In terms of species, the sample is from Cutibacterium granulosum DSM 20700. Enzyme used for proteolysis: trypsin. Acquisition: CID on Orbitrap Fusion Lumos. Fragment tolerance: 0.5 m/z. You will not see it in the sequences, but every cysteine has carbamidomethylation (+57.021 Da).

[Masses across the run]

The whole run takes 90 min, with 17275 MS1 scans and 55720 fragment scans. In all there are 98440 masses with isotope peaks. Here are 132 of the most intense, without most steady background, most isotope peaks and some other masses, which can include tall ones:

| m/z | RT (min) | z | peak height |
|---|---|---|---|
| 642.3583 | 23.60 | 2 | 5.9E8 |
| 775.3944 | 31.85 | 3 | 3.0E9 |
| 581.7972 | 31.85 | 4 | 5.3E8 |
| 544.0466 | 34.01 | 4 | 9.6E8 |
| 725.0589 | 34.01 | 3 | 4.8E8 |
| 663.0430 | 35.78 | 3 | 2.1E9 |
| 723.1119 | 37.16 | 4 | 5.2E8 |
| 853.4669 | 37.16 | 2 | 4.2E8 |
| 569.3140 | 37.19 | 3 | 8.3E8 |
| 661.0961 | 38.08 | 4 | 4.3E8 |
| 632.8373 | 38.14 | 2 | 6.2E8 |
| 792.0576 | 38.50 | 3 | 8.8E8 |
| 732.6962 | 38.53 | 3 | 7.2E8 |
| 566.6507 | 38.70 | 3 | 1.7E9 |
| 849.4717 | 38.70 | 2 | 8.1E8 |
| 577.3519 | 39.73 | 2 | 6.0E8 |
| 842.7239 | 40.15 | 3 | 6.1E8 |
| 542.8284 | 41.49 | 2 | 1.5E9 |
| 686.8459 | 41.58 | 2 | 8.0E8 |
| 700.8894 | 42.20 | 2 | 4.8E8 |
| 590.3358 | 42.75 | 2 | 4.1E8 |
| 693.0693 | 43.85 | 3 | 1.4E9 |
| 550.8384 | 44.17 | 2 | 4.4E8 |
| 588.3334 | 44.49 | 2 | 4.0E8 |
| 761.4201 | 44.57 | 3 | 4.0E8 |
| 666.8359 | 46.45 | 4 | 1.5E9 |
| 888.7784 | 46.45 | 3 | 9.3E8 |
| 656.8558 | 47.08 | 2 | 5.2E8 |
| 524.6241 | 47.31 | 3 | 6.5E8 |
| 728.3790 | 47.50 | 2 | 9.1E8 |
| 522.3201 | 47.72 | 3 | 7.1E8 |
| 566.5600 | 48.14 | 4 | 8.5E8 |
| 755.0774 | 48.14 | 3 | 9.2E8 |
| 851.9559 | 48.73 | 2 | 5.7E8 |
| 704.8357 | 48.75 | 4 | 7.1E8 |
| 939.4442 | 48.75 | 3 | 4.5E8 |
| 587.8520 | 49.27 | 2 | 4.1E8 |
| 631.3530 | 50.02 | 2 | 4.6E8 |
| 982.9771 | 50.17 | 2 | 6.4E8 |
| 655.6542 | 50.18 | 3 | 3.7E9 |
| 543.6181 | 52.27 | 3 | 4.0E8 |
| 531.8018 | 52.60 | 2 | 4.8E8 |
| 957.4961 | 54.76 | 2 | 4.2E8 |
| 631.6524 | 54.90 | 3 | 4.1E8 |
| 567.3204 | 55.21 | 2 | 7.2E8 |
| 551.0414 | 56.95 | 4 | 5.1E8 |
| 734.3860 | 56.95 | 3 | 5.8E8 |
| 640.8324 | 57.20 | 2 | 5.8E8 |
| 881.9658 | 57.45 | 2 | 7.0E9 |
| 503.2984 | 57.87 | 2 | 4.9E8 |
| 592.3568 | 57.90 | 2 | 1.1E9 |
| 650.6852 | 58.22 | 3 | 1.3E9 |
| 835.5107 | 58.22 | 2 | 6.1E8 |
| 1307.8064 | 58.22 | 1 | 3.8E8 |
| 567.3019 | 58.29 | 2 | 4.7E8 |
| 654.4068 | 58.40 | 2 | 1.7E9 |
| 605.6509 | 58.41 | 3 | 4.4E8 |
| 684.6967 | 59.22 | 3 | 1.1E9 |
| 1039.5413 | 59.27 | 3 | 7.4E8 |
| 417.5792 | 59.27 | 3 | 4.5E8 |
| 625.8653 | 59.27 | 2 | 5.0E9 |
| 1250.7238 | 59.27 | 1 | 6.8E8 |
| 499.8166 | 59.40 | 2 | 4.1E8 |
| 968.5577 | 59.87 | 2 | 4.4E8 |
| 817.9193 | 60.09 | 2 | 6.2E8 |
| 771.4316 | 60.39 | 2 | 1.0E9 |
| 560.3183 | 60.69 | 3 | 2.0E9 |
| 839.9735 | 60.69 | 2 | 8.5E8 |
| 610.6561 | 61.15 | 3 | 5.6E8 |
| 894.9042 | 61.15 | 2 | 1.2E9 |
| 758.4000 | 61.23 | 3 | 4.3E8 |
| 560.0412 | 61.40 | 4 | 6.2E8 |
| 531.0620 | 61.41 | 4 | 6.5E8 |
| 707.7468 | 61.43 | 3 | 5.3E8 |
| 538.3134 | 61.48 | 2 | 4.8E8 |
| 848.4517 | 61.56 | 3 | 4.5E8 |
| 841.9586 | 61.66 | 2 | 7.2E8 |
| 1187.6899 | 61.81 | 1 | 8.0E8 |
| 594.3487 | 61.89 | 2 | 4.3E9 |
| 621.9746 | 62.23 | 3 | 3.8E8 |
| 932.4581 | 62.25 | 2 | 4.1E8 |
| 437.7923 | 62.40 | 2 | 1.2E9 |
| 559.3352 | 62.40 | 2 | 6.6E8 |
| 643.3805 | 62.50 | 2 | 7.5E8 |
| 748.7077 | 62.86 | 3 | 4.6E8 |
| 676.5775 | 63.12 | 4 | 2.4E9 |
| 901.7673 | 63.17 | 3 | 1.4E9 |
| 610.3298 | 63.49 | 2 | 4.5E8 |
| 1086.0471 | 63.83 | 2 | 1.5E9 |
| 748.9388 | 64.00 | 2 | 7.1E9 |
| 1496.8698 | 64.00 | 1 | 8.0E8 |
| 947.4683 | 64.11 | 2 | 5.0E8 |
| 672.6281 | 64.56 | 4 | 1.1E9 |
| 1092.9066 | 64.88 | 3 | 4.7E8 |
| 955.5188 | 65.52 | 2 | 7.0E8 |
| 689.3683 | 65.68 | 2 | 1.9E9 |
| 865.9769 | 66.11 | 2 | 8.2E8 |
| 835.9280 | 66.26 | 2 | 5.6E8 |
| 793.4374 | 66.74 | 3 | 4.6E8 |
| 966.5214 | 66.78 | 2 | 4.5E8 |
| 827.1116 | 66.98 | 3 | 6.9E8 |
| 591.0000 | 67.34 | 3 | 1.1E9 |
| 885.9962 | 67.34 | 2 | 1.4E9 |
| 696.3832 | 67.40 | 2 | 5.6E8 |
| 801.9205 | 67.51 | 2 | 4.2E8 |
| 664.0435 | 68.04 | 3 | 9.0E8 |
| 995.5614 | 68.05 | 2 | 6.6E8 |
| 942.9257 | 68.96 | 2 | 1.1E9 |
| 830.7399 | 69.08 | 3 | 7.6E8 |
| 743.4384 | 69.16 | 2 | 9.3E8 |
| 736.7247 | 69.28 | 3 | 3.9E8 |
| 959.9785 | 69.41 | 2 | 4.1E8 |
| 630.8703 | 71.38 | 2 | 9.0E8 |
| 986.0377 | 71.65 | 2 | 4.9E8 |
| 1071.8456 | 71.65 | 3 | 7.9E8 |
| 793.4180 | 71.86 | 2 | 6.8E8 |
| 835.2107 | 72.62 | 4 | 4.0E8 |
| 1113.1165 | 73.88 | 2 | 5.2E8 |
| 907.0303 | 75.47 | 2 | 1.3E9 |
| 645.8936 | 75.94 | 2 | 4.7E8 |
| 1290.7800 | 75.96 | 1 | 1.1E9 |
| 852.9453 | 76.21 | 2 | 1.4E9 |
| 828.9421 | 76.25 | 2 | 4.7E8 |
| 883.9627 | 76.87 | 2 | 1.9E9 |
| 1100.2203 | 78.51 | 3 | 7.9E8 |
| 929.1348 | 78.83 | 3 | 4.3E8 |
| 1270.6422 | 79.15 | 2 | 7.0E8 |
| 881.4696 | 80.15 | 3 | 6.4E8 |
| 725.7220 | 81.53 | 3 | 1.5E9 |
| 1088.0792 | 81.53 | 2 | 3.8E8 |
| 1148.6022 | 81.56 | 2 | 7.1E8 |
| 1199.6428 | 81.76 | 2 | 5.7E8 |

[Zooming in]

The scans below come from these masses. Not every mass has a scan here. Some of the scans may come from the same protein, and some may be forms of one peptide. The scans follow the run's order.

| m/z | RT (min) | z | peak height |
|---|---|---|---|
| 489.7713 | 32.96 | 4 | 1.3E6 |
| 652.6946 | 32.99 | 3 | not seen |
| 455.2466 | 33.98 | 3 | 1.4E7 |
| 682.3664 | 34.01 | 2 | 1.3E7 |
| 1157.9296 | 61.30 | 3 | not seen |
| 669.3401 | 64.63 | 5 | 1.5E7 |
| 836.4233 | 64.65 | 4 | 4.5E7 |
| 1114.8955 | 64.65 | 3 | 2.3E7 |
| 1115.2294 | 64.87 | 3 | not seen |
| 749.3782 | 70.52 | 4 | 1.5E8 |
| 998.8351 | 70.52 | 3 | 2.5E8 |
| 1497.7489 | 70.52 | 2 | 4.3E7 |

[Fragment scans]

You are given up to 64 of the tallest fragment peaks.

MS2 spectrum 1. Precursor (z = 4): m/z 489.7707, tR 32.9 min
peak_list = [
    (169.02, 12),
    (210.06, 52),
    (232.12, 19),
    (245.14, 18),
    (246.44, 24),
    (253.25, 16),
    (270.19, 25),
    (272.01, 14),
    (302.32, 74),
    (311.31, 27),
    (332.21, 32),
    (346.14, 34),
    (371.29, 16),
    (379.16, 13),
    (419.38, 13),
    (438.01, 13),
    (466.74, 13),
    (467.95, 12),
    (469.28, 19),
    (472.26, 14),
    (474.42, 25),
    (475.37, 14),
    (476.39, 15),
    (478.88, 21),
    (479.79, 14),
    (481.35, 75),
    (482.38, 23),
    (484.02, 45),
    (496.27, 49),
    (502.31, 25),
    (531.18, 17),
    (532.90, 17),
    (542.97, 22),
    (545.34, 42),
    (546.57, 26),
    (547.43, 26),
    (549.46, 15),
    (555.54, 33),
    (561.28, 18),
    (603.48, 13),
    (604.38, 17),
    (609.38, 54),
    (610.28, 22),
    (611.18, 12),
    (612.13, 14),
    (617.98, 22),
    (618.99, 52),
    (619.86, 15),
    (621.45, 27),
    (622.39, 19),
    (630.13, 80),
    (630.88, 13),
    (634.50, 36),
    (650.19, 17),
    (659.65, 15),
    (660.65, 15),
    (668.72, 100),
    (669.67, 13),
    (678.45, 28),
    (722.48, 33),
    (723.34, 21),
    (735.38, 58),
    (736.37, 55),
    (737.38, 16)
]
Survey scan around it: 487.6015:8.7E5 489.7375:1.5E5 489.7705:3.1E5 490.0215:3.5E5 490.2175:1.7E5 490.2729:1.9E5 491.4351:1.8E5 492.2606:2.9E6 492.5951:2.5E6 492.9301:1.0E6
Assigned peaks: [(332.21, "y3"), (621.45, "y5"), (311.31, "y5 2+"), (736.37, "y6"), (617.98, "y10 2+"), (270.19, "b2"), (496.27, "b4"), (609.38, "b5"), (722.48, "b6"), (668.72, "b11 2+"), (610.28, "b5 isotope"), (737.38, "y6 isotope")]
Top candidate: LRPEILKEIQDECGKK
Match confidence: 0.99
Source protein: Fructose-bisphosphate aldolase (H641_04568, U1GFN0)

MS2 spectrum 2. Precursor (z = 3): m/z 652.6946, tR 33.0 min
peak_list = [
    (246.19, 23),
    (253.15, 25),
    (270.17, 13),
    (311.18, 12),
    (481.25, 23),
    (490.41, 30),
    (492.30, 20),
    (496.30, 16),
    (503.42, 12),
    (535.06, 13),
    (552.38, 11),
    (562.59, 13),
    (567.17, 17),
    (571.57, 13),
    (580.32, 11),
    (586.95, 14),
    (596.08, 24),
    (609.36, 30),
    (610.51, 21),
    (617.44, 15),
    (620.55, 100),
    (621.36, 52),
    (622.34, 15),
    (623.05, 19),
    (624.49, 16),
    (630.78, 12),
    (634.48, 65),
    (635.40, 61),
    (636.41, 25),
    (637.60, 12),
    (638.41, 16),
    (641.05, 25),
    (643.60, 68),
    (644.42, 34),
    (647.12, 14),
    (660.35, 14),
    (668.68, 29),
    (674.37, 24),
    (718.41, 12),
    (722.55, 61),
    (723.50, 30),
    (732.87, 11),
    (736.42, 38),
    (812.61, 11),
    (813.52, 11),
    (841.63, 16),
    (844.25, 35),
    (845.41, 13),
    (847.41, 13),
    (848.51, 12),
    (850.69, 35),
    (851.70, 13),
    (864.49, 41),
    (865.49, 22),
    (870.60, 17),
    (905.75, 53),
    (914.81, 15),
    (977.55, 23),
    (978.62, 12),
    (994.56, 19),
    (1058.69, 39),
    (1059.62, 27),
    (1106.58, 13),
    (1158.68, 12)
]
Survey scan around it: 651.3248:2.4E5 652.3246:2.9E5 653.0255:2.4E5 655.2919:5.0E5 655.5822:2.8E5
Same neutral mass as scan 1, at another charge and at about the same time. Recurring here: scan 1's b4, b6, b11 2+, y5 and y6.
Assigned peaks: [(492.30, "y4"), (621.36, "y5"), (736.42, "y6"), (864.49, "y7"), (977.55, "y8"), (1106.58, "y9"), (674.37, "y11 2+"), (844.25, "y14 2+"), (496.30, "b4"), (722.55, "b6"), (850.69, "b7"), (490.41, "b8 2+"), (668.68, "b11 2+"), (841.63, "b14 2+"), (905.75, "b15 2+"), (718.41, "y6-H2O"), (847.41, "y7-NH3"), (622.34, "y5 isotope"), (723.50, "b6 isotope"), (851.70, "b7 isotope"), (865.49, "y7 isotope"), (978.62, "y8 isotope")]
Top candidate: LRPEILKEIQDECGKK
Match confidence: 0.99
Source protein: Fructose-bisphosphate aldolase (H641_04568, U1GFN0)

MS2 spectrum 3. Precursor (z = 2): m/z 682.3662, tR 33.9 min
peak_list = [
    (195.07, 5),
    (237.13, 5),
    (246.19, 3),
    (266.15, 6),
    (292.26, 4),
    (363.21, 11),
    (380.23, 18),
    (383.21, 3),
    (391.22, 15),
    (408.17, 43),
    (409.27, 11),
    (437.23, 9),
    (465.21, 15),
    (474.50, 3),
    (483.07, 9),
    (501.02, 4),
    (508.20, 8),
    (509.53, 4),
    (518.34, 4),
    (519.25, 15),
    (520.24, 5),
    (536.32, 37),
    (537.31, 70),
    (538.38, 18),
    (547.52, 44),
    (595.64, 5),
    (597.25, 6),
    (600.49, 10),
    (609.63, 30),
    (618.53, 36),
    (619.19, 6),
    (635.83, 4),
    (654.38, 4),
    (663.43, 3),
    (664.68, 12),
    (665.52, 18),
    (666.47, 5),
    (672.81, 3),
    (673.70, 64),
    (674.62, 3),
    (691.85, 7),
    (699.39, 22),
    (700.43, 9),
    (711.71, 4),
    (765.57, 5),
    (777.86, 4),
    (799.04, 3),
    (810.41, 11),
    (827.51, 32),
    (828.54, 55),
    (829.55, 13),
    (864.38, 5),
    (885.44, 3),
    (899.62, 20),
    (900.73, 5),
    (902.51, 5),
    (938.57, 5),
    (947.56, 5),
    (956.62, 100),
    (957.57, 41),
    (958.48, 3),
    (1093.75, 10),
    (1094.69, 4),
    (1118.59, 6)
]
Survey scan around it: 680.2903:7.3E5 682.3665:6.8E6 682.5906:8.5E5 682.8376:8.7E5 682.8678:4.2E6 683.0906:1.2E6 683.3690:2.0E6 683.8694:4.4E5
Assigned peaks: [(246.19, "y2"), (383.21, "y3"), (537.31, "y5"), (665.52, "y6"), (828.54, "y7"), (899.62, "y8"), (956.62, "y9"), (1093.75, "y10"), (547.52, "y10 2+"), (408.17, "b4"), (465.21, "b5"), (536.32, "b6"), (699.39, "b7"), (827.51, "b8"), (1118.59, "b11"), (609.63, "b12 2+"), (938.57, "y9-H2O"), (391.22, "b4-NH3"), (518.34, "b6-H2O"), (519.25, "b6-NH3"), (810.41, "b8-NH3"), (380.23, "a4"), (437.23, "a5"), (673.70, "precursor-H2O 2+"), (409.27, "b4 isotope"), (520.24, "b6-NH3 isotope"), (538.38, "y5 isotope"), (666.47, "y6 isotope"), (700.43, "b7 isotope"), (829.55, "y7 isotope"), (900.73, "y8 isotope"), (957.57, "y9 isotope"), (1094.69, "y10 isotope")]
Top candidate: GNVHGAYKPGHVK
Match confidence: 0.99
Source protein: Fructose-bisphosphate aldolase (H641_04568, U1GFN0)

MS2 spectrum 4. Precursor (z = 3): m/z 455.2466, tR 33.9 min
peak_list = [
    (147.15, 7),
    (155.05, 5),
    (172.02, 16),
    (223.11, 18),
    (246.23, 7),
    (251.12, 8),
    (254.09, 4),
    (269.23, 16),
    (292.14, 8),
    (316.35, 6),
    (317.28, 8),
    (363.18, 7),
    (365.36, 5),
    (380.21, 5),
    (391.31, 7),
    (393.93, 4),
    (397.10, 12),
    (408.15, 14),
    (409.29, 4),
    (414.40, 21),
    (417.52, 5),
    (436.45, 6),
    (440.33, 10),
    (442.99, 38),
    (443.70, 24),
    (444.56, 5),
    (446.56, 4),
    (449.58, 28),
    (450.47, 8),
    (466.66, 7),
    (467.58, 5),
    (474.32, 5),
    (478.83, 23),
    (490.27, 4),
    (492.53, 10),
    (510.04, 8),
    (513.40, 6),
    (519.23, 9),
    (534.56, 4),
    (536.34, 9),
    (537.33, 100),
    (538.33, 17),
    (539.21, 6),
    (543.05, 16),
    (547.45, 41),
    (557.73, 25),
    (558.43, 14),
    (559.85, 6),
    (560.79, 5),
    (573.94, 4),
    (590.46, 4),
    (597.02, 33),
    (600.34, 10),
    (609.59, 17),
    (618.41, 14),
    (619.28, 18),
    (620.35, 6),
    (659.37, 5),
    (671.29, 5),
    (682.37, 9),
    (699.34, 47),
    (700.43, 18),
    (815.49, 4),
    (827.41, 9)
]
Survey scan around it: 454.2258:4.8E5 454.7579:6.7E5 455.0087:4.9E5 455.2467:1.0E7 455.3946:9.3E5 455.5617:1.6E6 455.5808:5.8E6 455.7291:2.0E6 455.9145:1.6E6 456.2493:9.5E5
The same neutral mass as scan 3, at another charge and at about the same time. The peaks in common include scan 3's b4, b6, b7, b8, b12 2+, y2, y5 and y10 2+.
Assigned peaks: [(147.15, "y1"), (246.23, "y2"), (440.33, "y4"), (537.33, "y5"), (478.83, "y9 2+"), (547.45, "y10 2+"), (597.02, "y11 2+"), (172.02, "b2"), (408.15, "b4"), (536.34, "b6"), (699.34, "b7"), (827.41, "b8"), (414.40, "b8 2+"), (559.85, "b11 2+"), (609.59, "b12 2+"), (155.05, "b2-NH3"), (254.09, "b3-NH3"), (600.34, "b12-H2O 2+"), (519.23, "y5-H2O or b6-NH3"), (449.58, "precursor-H2O 3+"), (409.29, "b4 isotope"), (538.33, "y5 isotope"), (700.43, "b7 isotope")]
Top candidate: GNVHGAYKPGHVK
Match confidence: 0.99
Source protein: Fructose-bisphosphate aldolase (H641_04568, U1GFN0)

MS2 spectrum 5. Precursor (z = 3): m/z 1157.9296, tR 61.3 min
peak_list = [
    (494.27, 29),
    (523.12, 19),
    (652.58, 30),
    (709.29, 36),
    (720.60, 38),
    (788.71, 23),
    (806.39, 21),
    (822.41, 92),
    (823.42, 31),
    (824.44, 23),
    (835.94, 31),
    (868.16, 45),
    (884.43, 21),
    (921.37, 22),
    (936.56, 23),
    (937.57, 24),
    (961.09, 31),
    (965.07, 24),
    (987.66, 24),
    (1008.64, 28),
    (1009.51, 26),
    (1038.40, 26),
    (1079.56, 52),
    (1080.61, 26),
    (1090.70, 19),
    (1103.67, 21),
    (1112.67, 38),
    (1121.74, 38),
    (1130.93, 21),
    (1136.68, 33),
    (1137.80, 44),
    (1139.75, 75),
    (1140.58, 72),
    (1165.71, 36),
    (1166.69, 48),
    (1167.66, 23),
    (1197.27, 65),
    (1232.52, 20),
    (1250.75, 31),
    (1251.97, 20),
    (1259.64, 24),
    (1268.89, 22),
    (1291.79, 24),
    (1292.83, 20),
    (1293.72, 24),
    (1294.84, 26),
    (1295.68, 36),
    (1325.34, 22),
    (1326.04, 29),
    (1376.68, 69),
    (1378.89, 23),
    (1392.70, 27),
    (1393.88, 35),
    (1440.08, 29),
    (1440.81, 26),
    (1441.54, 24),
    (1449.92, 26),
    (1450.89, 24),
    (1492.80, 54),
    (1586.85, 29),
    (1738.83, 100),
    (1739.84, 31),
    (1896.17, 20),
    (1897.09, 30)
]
Assigned peaks: [(652.58, "y6"), (822.41, "y8"), (937.57, "y9"), (1008.64, "y10"), (1121.74, "y11"), (1250.75, "y12"), (1378.89, "y13"), (1449.92, "y14"), (1896.17, "y20"), (1090.70, "y22 2+"), (1376.68, "y27 2+"), (720.60, "b6"), (1079.56, "b9"), (1291.79, "b11"), (788.71, "b13 2+"), (961.09, "b18 2+"), (1232.52, "b23 2+"), (1325.34, "b25 2+"), (1103.67, "y11-H2O"), (1038.40, "b20-H2O 2+"), (1166.69, "b22-H2O 2+"), (936.56, "a8"), (823.42, "y8 isotope"), (1080.61, "b9 isotope"), (1292.83, "b11 isotope"), (1450.89, "y14 isotope")]
Top candidate: KYGKDKPFDLVFHGGSGSTAQEIADAVSYGVVK at M+1
Match confidence: 0.75
Also possible: KYGKDKPFDLVFHGGSGSTAQ(+0.98)EIADAVSYGVVK - 0.15
Source protein: Fructose-bisphosphate aldolase (H641_04568, U1GFN0)

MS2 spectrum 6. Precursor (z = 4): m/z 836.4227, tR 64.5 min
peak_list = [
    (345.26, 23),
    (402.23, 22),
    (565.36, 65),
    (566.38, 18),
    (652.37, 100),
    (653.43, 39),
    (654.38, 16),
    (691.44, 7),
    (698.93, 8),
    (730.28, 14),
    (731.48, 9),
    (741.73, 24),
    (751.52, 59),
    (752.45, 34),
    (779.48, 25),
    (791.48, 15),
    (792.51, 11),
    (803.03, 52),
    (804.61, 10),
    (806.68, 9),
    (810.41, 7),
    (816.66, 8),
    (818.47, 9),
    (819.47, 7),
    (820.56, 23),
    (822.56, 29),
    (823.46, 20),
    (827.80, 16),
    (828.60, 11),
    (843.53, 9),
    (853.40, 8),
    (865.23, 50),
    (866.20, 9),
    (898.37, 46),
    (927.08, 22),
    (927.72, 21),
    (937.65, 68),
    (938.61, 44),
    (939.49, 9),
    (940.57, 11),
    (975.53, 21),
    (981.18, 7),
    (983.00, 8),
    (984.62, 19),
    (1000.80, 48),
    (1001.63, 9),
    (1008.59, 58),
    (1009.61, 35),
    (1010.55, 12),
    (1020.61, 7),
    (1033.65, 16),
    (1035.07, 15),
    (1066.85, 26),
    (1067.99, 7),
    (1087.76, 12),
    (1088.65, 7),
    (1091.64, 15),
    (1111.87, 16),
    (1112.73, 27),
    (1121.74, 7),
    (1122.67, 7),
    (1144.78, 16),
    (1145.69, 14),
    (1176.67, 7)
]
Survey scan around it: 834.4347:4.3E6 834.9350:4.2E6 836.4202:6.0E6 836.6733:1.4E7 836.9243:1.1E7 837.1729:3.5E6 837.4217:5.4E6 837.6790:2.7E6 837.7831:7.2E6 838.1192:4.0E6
Assigned peaks: [(345.26, "y3"), (402.23, "y4"), (565.36, "y5"), (652.37, "y6"), (751.52, "y7"), (822.56, "y8"), (937.65, "y9"), (1008.59, "y10"), (1121.74, "y11"), (853.40, "b16 2+"), (983.00, "b19 2+"), (1111.87, "b21 2+"), (741.73, "b21 3+"), (803.03, "b23 3+"), (865.23, "b25 3+"), (927.08, "b27 3+"), (981.18, "b28 3+"), (810.41, "y16-H2O 2+"), (818.47, "b7-H2O"), (566.38, "y5 isotope"), (653.43, "y6 isotope"), (752.45, "y7 isotope"), (823.46, "y8 isotope"), (938.61, "y9 isotope"), (1009.61, "y10 isotope")]
Top candidate: YGKDKPFDLVFHGGSGSTAQEIADAVSYGVVK
Match confidence: 0.90
Source protein: Fructose-bisphosphate aldolase (H641_04568, U1GFN0)

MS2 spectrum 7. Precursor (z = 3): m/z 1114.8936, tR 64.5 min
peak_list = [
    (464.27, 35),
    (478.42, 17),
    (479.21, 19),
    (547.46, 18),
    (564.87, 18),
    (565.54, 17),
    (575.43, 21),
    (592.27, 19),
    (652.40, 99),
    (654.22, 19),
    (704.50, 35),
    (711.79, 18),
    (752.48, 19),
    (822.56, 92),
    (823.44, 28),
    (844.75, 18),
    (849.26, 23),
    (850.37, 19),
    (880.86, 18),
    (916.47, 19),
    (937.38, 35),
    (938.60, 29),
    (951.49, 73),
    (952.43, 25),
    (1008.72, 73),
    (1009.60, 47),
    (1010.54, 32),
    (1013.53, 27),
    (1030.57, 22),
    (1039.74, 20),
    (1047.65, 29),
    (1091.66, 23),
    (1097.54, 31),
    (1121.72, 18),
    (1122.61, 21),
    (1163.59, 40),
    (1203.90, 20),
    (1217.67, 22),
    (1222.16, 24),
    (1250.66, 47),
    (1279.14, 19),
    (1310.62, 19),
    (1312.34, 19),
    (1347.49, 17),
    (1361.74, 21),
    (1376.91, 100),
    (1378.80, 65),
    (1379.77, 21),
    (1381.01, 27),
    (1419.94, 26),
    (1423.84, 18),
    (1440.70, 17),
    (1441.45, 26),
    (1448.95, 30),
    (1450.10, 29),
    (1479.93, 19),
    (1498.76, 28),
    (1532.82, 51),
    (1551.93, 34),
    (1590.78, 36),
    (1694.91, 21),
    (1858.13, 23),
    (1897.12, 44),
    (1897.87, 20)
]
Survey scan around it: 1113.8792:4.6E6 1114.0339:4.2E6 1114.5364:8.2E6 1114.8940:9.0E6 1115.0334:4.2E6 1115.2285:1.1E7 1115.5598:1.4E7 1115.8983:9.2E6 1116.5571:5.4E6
Same neutral mass as scan 6, in a different charge state and at about the same time. The peaks in common include scan 6's y6, y8, y9, y10 and y11.
Assigned peaks: [(652.40, "y6"), (822.56, "y8"), (937.38, "y9"), (1008.72, "y10"), (1121.72, "y11"), (1250.66, "y12"), (1378.80, "y13"), (1694.91, "y17"), (1440.70, "y28 2+"), (1590.78, "y31 2+"), (464.27, "b4"), (592.27, "b5"), (951.49, "b8"), (1163.59, "b10"), (1310.62, "b11"), (1203.90, "b23 2+"), (547.46, "y5-H2O"), (1361.74, "y13-NH3"), (1532.82, "y15-H2O"), (823.44, "y8 isotope"), (952.43, "b8 isotope"), (1009.60, "y10 isotope"), (1379.77, "y13 isotope")]
Top candidate: YGKDKPFDLVFHGGSGSTAQEIADAVSYGVVK
Match confidence: 0.99
Source protein: Fructose-bisphosphate aldolase (H641_04568, U1GFN0)

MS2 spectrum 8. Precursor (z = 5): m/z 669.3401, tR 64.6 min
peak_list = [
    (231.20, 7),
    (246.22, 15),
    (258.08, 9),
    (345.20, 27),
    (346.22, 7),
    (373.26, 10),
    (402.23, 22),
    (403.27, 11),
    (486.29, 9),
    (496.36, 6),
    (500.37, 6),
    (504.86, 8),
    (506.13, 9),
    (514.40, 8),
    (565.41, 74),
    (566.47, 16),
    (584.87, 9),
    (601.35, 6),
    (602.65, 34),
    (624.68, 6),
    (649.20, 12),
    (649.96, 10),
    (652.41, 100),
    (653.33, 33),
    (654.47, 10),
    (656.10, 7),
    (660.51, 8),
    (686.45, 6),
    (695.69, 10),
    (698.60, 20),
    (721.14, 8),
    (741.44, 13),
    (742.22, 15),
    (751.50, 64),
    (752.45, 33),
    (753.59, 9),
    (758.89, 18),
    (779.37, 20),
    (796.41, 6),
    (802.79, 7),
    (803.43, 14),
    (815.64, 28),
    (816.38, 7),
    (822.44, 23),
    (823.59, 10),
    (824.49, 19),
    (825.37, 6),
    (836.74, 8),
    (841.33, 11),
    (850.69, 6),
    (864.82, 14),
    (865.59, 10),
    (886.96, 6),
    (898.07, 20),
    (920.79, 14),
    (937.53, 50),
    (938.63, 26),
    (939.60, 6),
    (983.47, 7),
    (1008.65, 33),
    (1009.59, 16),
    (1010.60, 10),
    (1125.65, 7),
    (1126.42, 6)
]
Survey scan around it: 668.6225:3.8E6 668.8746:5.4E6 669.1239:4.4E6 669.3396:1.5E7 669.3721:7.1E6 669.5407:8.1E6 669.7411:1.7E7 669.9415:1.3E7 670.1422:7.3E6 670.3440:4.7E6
Same neutral mass as scan 6, at another charge and at about the same time. Recurring here: scan 6's b25 3+, y4, y5, y6, y7, y8, y9 and y10.
Assigned peaks: [(246.22, "y2"), (402.23, "y4"), (565.41, "y5"), (652.41, "y6"), (751.50, "y7"), (822.44, "y8"), (937.53, "y9"), (1008.65, "y10"), (504.86, "y10 2+"), (836.74, "y25 3+"), (983.47, "b19 2+"), (698.60, "b20 3+"), (779.37, "b22 3+"), (841.33, "b24 3+"), (864.82, "b25 3+"), (898.07, "b26 3+"), (345.20, "y3 or b6 2+"), (566.47, "y5 isotope"), (653.33, "y6 isotope"), (752.45, "y7 isotope"), (823.59, "y8 isotope"), (938.63, "y9 isotope"), (1009.59, "y10 isotope")]
Top candidate: YGKDKPFDLVFHGGSGSTAQEIADAVSYGVVK
Match confidence: 0.99
Source protein: Fructose-bisphosphate aldolase (H641_04568, U1GFN0)

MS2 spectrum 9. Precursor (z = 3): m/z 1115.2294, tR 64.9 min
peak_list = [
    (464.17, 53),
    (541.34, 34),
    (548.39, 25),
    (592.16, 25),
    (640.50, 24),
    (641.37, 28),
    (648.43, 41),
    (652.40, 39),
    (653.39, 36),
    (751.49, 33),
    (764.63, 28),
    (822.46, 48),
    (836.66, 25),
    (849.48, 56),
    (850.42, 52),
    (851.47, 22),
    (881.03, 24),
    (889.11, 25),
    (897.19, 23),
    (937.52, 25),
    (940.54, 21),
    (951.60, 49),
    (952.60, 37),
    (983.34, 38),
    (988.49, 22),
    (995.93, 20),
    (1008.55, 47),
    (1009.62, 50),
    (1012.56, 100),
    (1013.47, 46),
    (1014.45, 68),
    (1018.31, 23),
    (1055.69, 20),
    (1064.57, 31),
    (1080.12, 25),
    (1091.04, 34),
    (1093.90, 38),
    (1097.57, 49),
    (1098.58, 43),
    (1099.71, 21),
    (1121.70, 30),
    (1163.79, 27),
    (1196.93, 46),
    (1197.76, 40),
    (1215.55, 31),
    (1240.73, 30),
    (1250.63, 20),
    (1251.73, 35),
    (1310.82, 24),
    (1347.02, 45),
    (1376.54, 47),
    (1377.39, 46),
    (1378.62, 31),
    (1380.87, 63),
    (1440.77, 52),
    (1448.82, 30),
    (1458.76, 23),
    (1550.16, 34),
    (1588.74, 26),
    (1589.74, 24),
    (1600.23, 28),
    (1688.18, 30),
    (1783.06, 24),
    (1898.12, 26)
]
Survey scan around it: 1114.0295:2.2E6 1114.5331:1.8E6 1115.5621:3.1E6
Assigned peaks: [(652.40, "y6"), (751.49, "y7"), (822.46, "y8"), (937.52, "y9"), (1008.55, "y10"), (1121.70, "y11"), (1250.63, "y12"), (1196.93, "y24 2+"), (836.66, "y25 3+"), (1376.54, "y27 2+"), (464.17, "b4"), (951.60, "b8"), (1064.57, "b9"), (1310.82, "b11"), (897.19, "b17 2+"), (983.34, "b19 2+"), (548.39, "y5-NH3"), (1380.87, "b27-H2O 2+"), (952.60, "b8 isotope")]
Top candidate: YGKDKPFDLVFHGGSGSTAQEIADAVSYGVVK at M+1
Match confidence: 0.50
Also possible: YGKDKPFDLVFHGGSGSTAQ(+0.98)EIADAVSYGVVK - 0.15
Source protein: Fructose-bisphosphate aldolase (H641_04568, U1GFN0), if the peptide is right

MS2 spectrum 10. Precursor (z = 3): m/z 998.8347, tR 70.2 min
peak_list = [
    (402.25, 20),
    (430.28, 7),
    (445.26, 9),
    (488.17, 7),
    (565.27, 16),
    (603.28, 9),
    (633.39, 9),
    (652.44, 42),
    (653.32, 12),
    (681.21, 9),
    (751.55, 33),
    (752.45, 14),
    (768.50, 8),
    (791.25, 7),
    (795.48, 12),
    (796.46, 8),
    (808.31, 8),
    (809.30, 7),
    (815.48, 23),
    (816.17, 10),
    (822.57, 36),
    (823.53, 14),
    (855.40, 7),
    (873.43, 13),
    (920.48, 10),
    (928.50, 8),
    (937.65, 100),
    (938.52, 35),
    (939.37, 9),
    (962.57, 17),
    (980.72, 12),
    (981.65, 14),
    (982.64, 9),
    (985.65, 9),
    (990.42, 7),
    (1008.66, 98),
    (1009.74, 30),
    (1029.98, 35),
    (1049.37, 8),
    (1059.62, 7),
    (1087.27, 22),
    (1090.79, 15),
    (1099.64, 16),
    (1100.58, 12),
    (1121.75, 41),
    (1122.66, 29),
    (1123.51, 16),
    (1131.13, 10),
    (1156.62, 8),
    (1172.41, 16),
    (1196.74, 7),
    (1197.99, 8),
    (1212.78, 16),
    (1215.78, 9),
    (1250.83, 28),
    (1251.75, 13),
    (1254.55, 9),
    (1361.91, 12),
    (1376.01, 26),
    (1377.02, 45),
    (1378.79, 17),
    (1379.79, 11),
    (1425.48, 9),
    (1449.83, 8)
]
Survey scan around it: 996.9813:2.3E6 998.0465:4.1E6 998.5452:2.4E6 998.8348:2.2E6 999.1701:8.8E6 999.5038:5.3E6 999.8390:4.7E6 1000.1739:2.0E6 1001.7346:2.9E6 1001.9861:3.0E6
Against scan 7, the neutral mass is about 348.18 Da lighter. Recurring here: that scan's y6, y8, y10, y11, y12 and y13. Shifted by that mass, divided by the ion's charge: scan 7's b8 to 603.28 (b5 here), b10 to 815.48 (b7 here), b11 to 962.57 (b8 here), b23 2+ to 1029.98 (b20 2+ here).
Assigned peaks: [(402.25, "y4"), (565.27, "y5"), (652.44, "y6"), (751.55, "y7"), (822.57, "y8"), (1008.66, "y10"), (1121.75, "y11"), (1250.83, "y12"), (1378.79, "y13"), (1449.83, "y14"), (1090.79, "y22 2+"), (1254.55, "y25 2+"), (603.28, "b5"), (815.48, "b7"), (962.57, "b8"), (1099.64, "b9"), (1156.62, "b10"), (1029.98, "b20 2+"), (1087.27, "b21 2+"), (1172.41, "b23 2+"), (1215.78, "b24 2+"), (1131.13, "y23-H2O 2+"), (928.50, "b18-H2O 2+"), (937.65, "y9 or b18 2+"), (653.32, "y6 isotope"), (752.45, "y7 isotope"), (823.53, "y8 isotope"), (1009.74, "y10 isotope"), (1100.58, "b9 isotope"), (1251.75, "y12 isotope"), (1379.79, "y13 isotope")]
Top candidate: DKPFDLVFHGGSGSTAQEIADAVSYGVVK
Match confidence: 0.99
Source protein: Fructose-bisphosphate aldolase (H641_04568, U1GFN0)

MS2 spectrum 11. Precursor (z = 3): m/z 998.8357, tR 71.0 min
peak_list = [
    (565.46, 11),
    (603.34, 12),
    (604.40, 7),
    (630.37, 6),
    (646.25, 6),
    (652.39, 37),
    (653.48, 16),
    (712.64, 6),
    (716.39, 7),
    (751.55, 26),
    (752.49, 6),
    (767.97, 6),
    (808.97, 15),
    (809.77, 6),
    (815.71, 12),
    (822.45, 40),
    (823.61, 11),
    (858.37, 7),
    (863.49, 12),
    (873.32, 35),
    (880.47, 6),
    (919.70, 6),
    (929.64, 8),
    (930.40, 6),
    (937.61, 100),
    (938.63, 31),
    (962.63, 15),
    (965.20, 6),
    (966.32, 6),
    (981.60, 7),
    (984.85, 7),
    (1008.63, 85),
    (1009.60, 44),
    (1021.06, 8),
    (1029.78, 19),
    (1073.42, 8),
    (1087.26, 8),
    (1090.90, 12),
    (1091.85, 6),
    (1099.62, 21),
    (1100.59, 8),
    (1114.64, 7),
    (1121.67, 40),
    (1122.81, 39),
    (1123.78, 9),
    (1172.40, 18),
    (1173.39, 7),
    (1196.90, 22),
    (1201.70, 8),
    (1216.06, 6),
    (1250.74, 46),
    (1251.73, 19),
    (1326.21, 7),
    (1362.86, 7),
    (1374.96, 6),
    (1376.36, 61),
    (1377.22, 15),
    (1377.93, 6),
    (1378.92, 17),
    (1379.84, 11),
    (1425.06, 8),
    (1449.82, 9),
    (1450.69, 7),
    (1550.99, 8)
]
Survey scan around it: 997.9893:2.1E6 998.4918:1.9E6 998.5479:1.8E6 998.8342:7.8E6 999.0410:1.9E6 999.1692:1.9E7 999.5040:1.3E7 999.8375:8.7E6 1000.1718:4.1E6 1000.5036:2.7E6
Same precursor as scan 10. Recurring here: that scan's y7, y8, y10, y11, y12, y13, y14 and y22 2+.
Assigned peaks: [(565.46, "y5"), (652.39, "y6"), (751.55, "y7"), (822.45, "y8"), (937.61, "y9"), (1008.63, "y10"), (1121.67, "y11"), (1250.74, "y12"), (1378.92, "y13"), (1449.82, "y14"), (1550.99, "y15"), (1090.90, "y22 2+"), (1196.90, "y24 2+"), (1376.36, "y27 2+"), (603.34, "b5"), (716.39, "b6"), (962.63, "b8"), (1099.62, "b9"), (808.97, "b16 2+"), (873.32, "b17 2+"), (1029.78, "b20 2+"), (1087.26, "b21 2+"), (1172.40, "b23 2+"), (1425.06, "b28 2+"), (653.48, "y6 isotope"), (752.49, "y7 isotope"), (823.61, "y8 isotope"), (938.63, "y9 isotope"), (1009.60, "y10 isotope"), (1100.59, "b9 isotope"), (1251.73, "y12 isotope"), (1379.84, "y13 isotope"), (1450.69, "y14 isotope")]
Top candidate: DKPFDLVFHGGSGSTAQEIADAVSYGVVK
Match confidence: 0.99
Source protein: Fructose-bisphosphate aldolase (H641_04568, U1GFN0)

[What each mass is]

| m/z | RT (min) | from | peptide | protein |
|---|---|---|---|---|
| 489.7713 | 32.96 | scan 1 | LRPEILKEIQDECGKK | Fructose-bisphosphate aldolase (U1GFN0) |
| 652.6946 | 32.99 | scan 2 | LRPEILKEIQDECGKK | Fructose-bisphosphate aldolase (U1GFN0) |
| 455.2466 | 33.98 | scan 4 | GNVHGAYKPGHVK | Fructose-bisphosphate aldolase (U1GFN0) |
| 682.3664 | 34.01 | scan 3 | GNVHGAYKPGHVK | Fructose-bisphosphate aldolase (U1GFN0) |
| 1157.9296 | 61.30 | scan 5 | KYGKDKPFDLVFHGGSGSTAQEIADAVSYGVVK at M+1 (uncertain) | Fructose-bisphosphate aldolase (U1GFN0) |
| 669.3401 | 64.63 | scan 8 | YGKDKPFDLVFHGGSGSTAQEIADAVSYGVVK | Fructose-bisphosphate aldolase (U1GFN0) |
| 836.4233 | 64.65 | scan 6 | YGKDKPFDLVFHGGSGSTAQEIADAVSYGVVK | Fructose-bisphosphate aldolase (U1GFN0) |
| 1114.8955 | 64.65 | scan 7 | YGKDKPFDLVFHGGSGSTAQEIADAVSYGVVK | Fructose-bisphosphate aldolase (U1GFN0) |
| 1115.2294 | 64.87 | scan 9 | YGKDKPFDLVFHGGSGSTAQEIADAVSYGVVK at M+1 (only a guess) | Fructose-bisphosphate aldolase (U1GFN0), if the peptide is right |
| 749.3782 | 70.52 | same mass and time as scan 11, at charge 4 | DKPFDLVFHGGSGSTAQEIADAVSYGVVK | Fructose-bisphosphate aldolase (U1GFN0) |
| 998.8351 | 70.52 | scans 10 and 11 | DKPFDLVFHGGSGSTAQEIADAVSYGVVK | Fructose-bisphosphate aldolase (U1GFN0) |
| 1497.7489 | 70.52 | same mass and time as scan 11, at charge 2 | DKPFDLVFHGGSGSTAQEIADAVSYGVVK | Fructose-bisphosphate aldolase (U1GFN0) |

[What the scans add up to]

- Scans 1, 2, 3, 4, 5, 6, 7, 8, 10 and 11: 5 peptides of Fructose-bisphosphate aldolase (H641_04568, U1GFN0). These scans cover residues 209-269 of its 341 residues. Scan 9 may belong here too.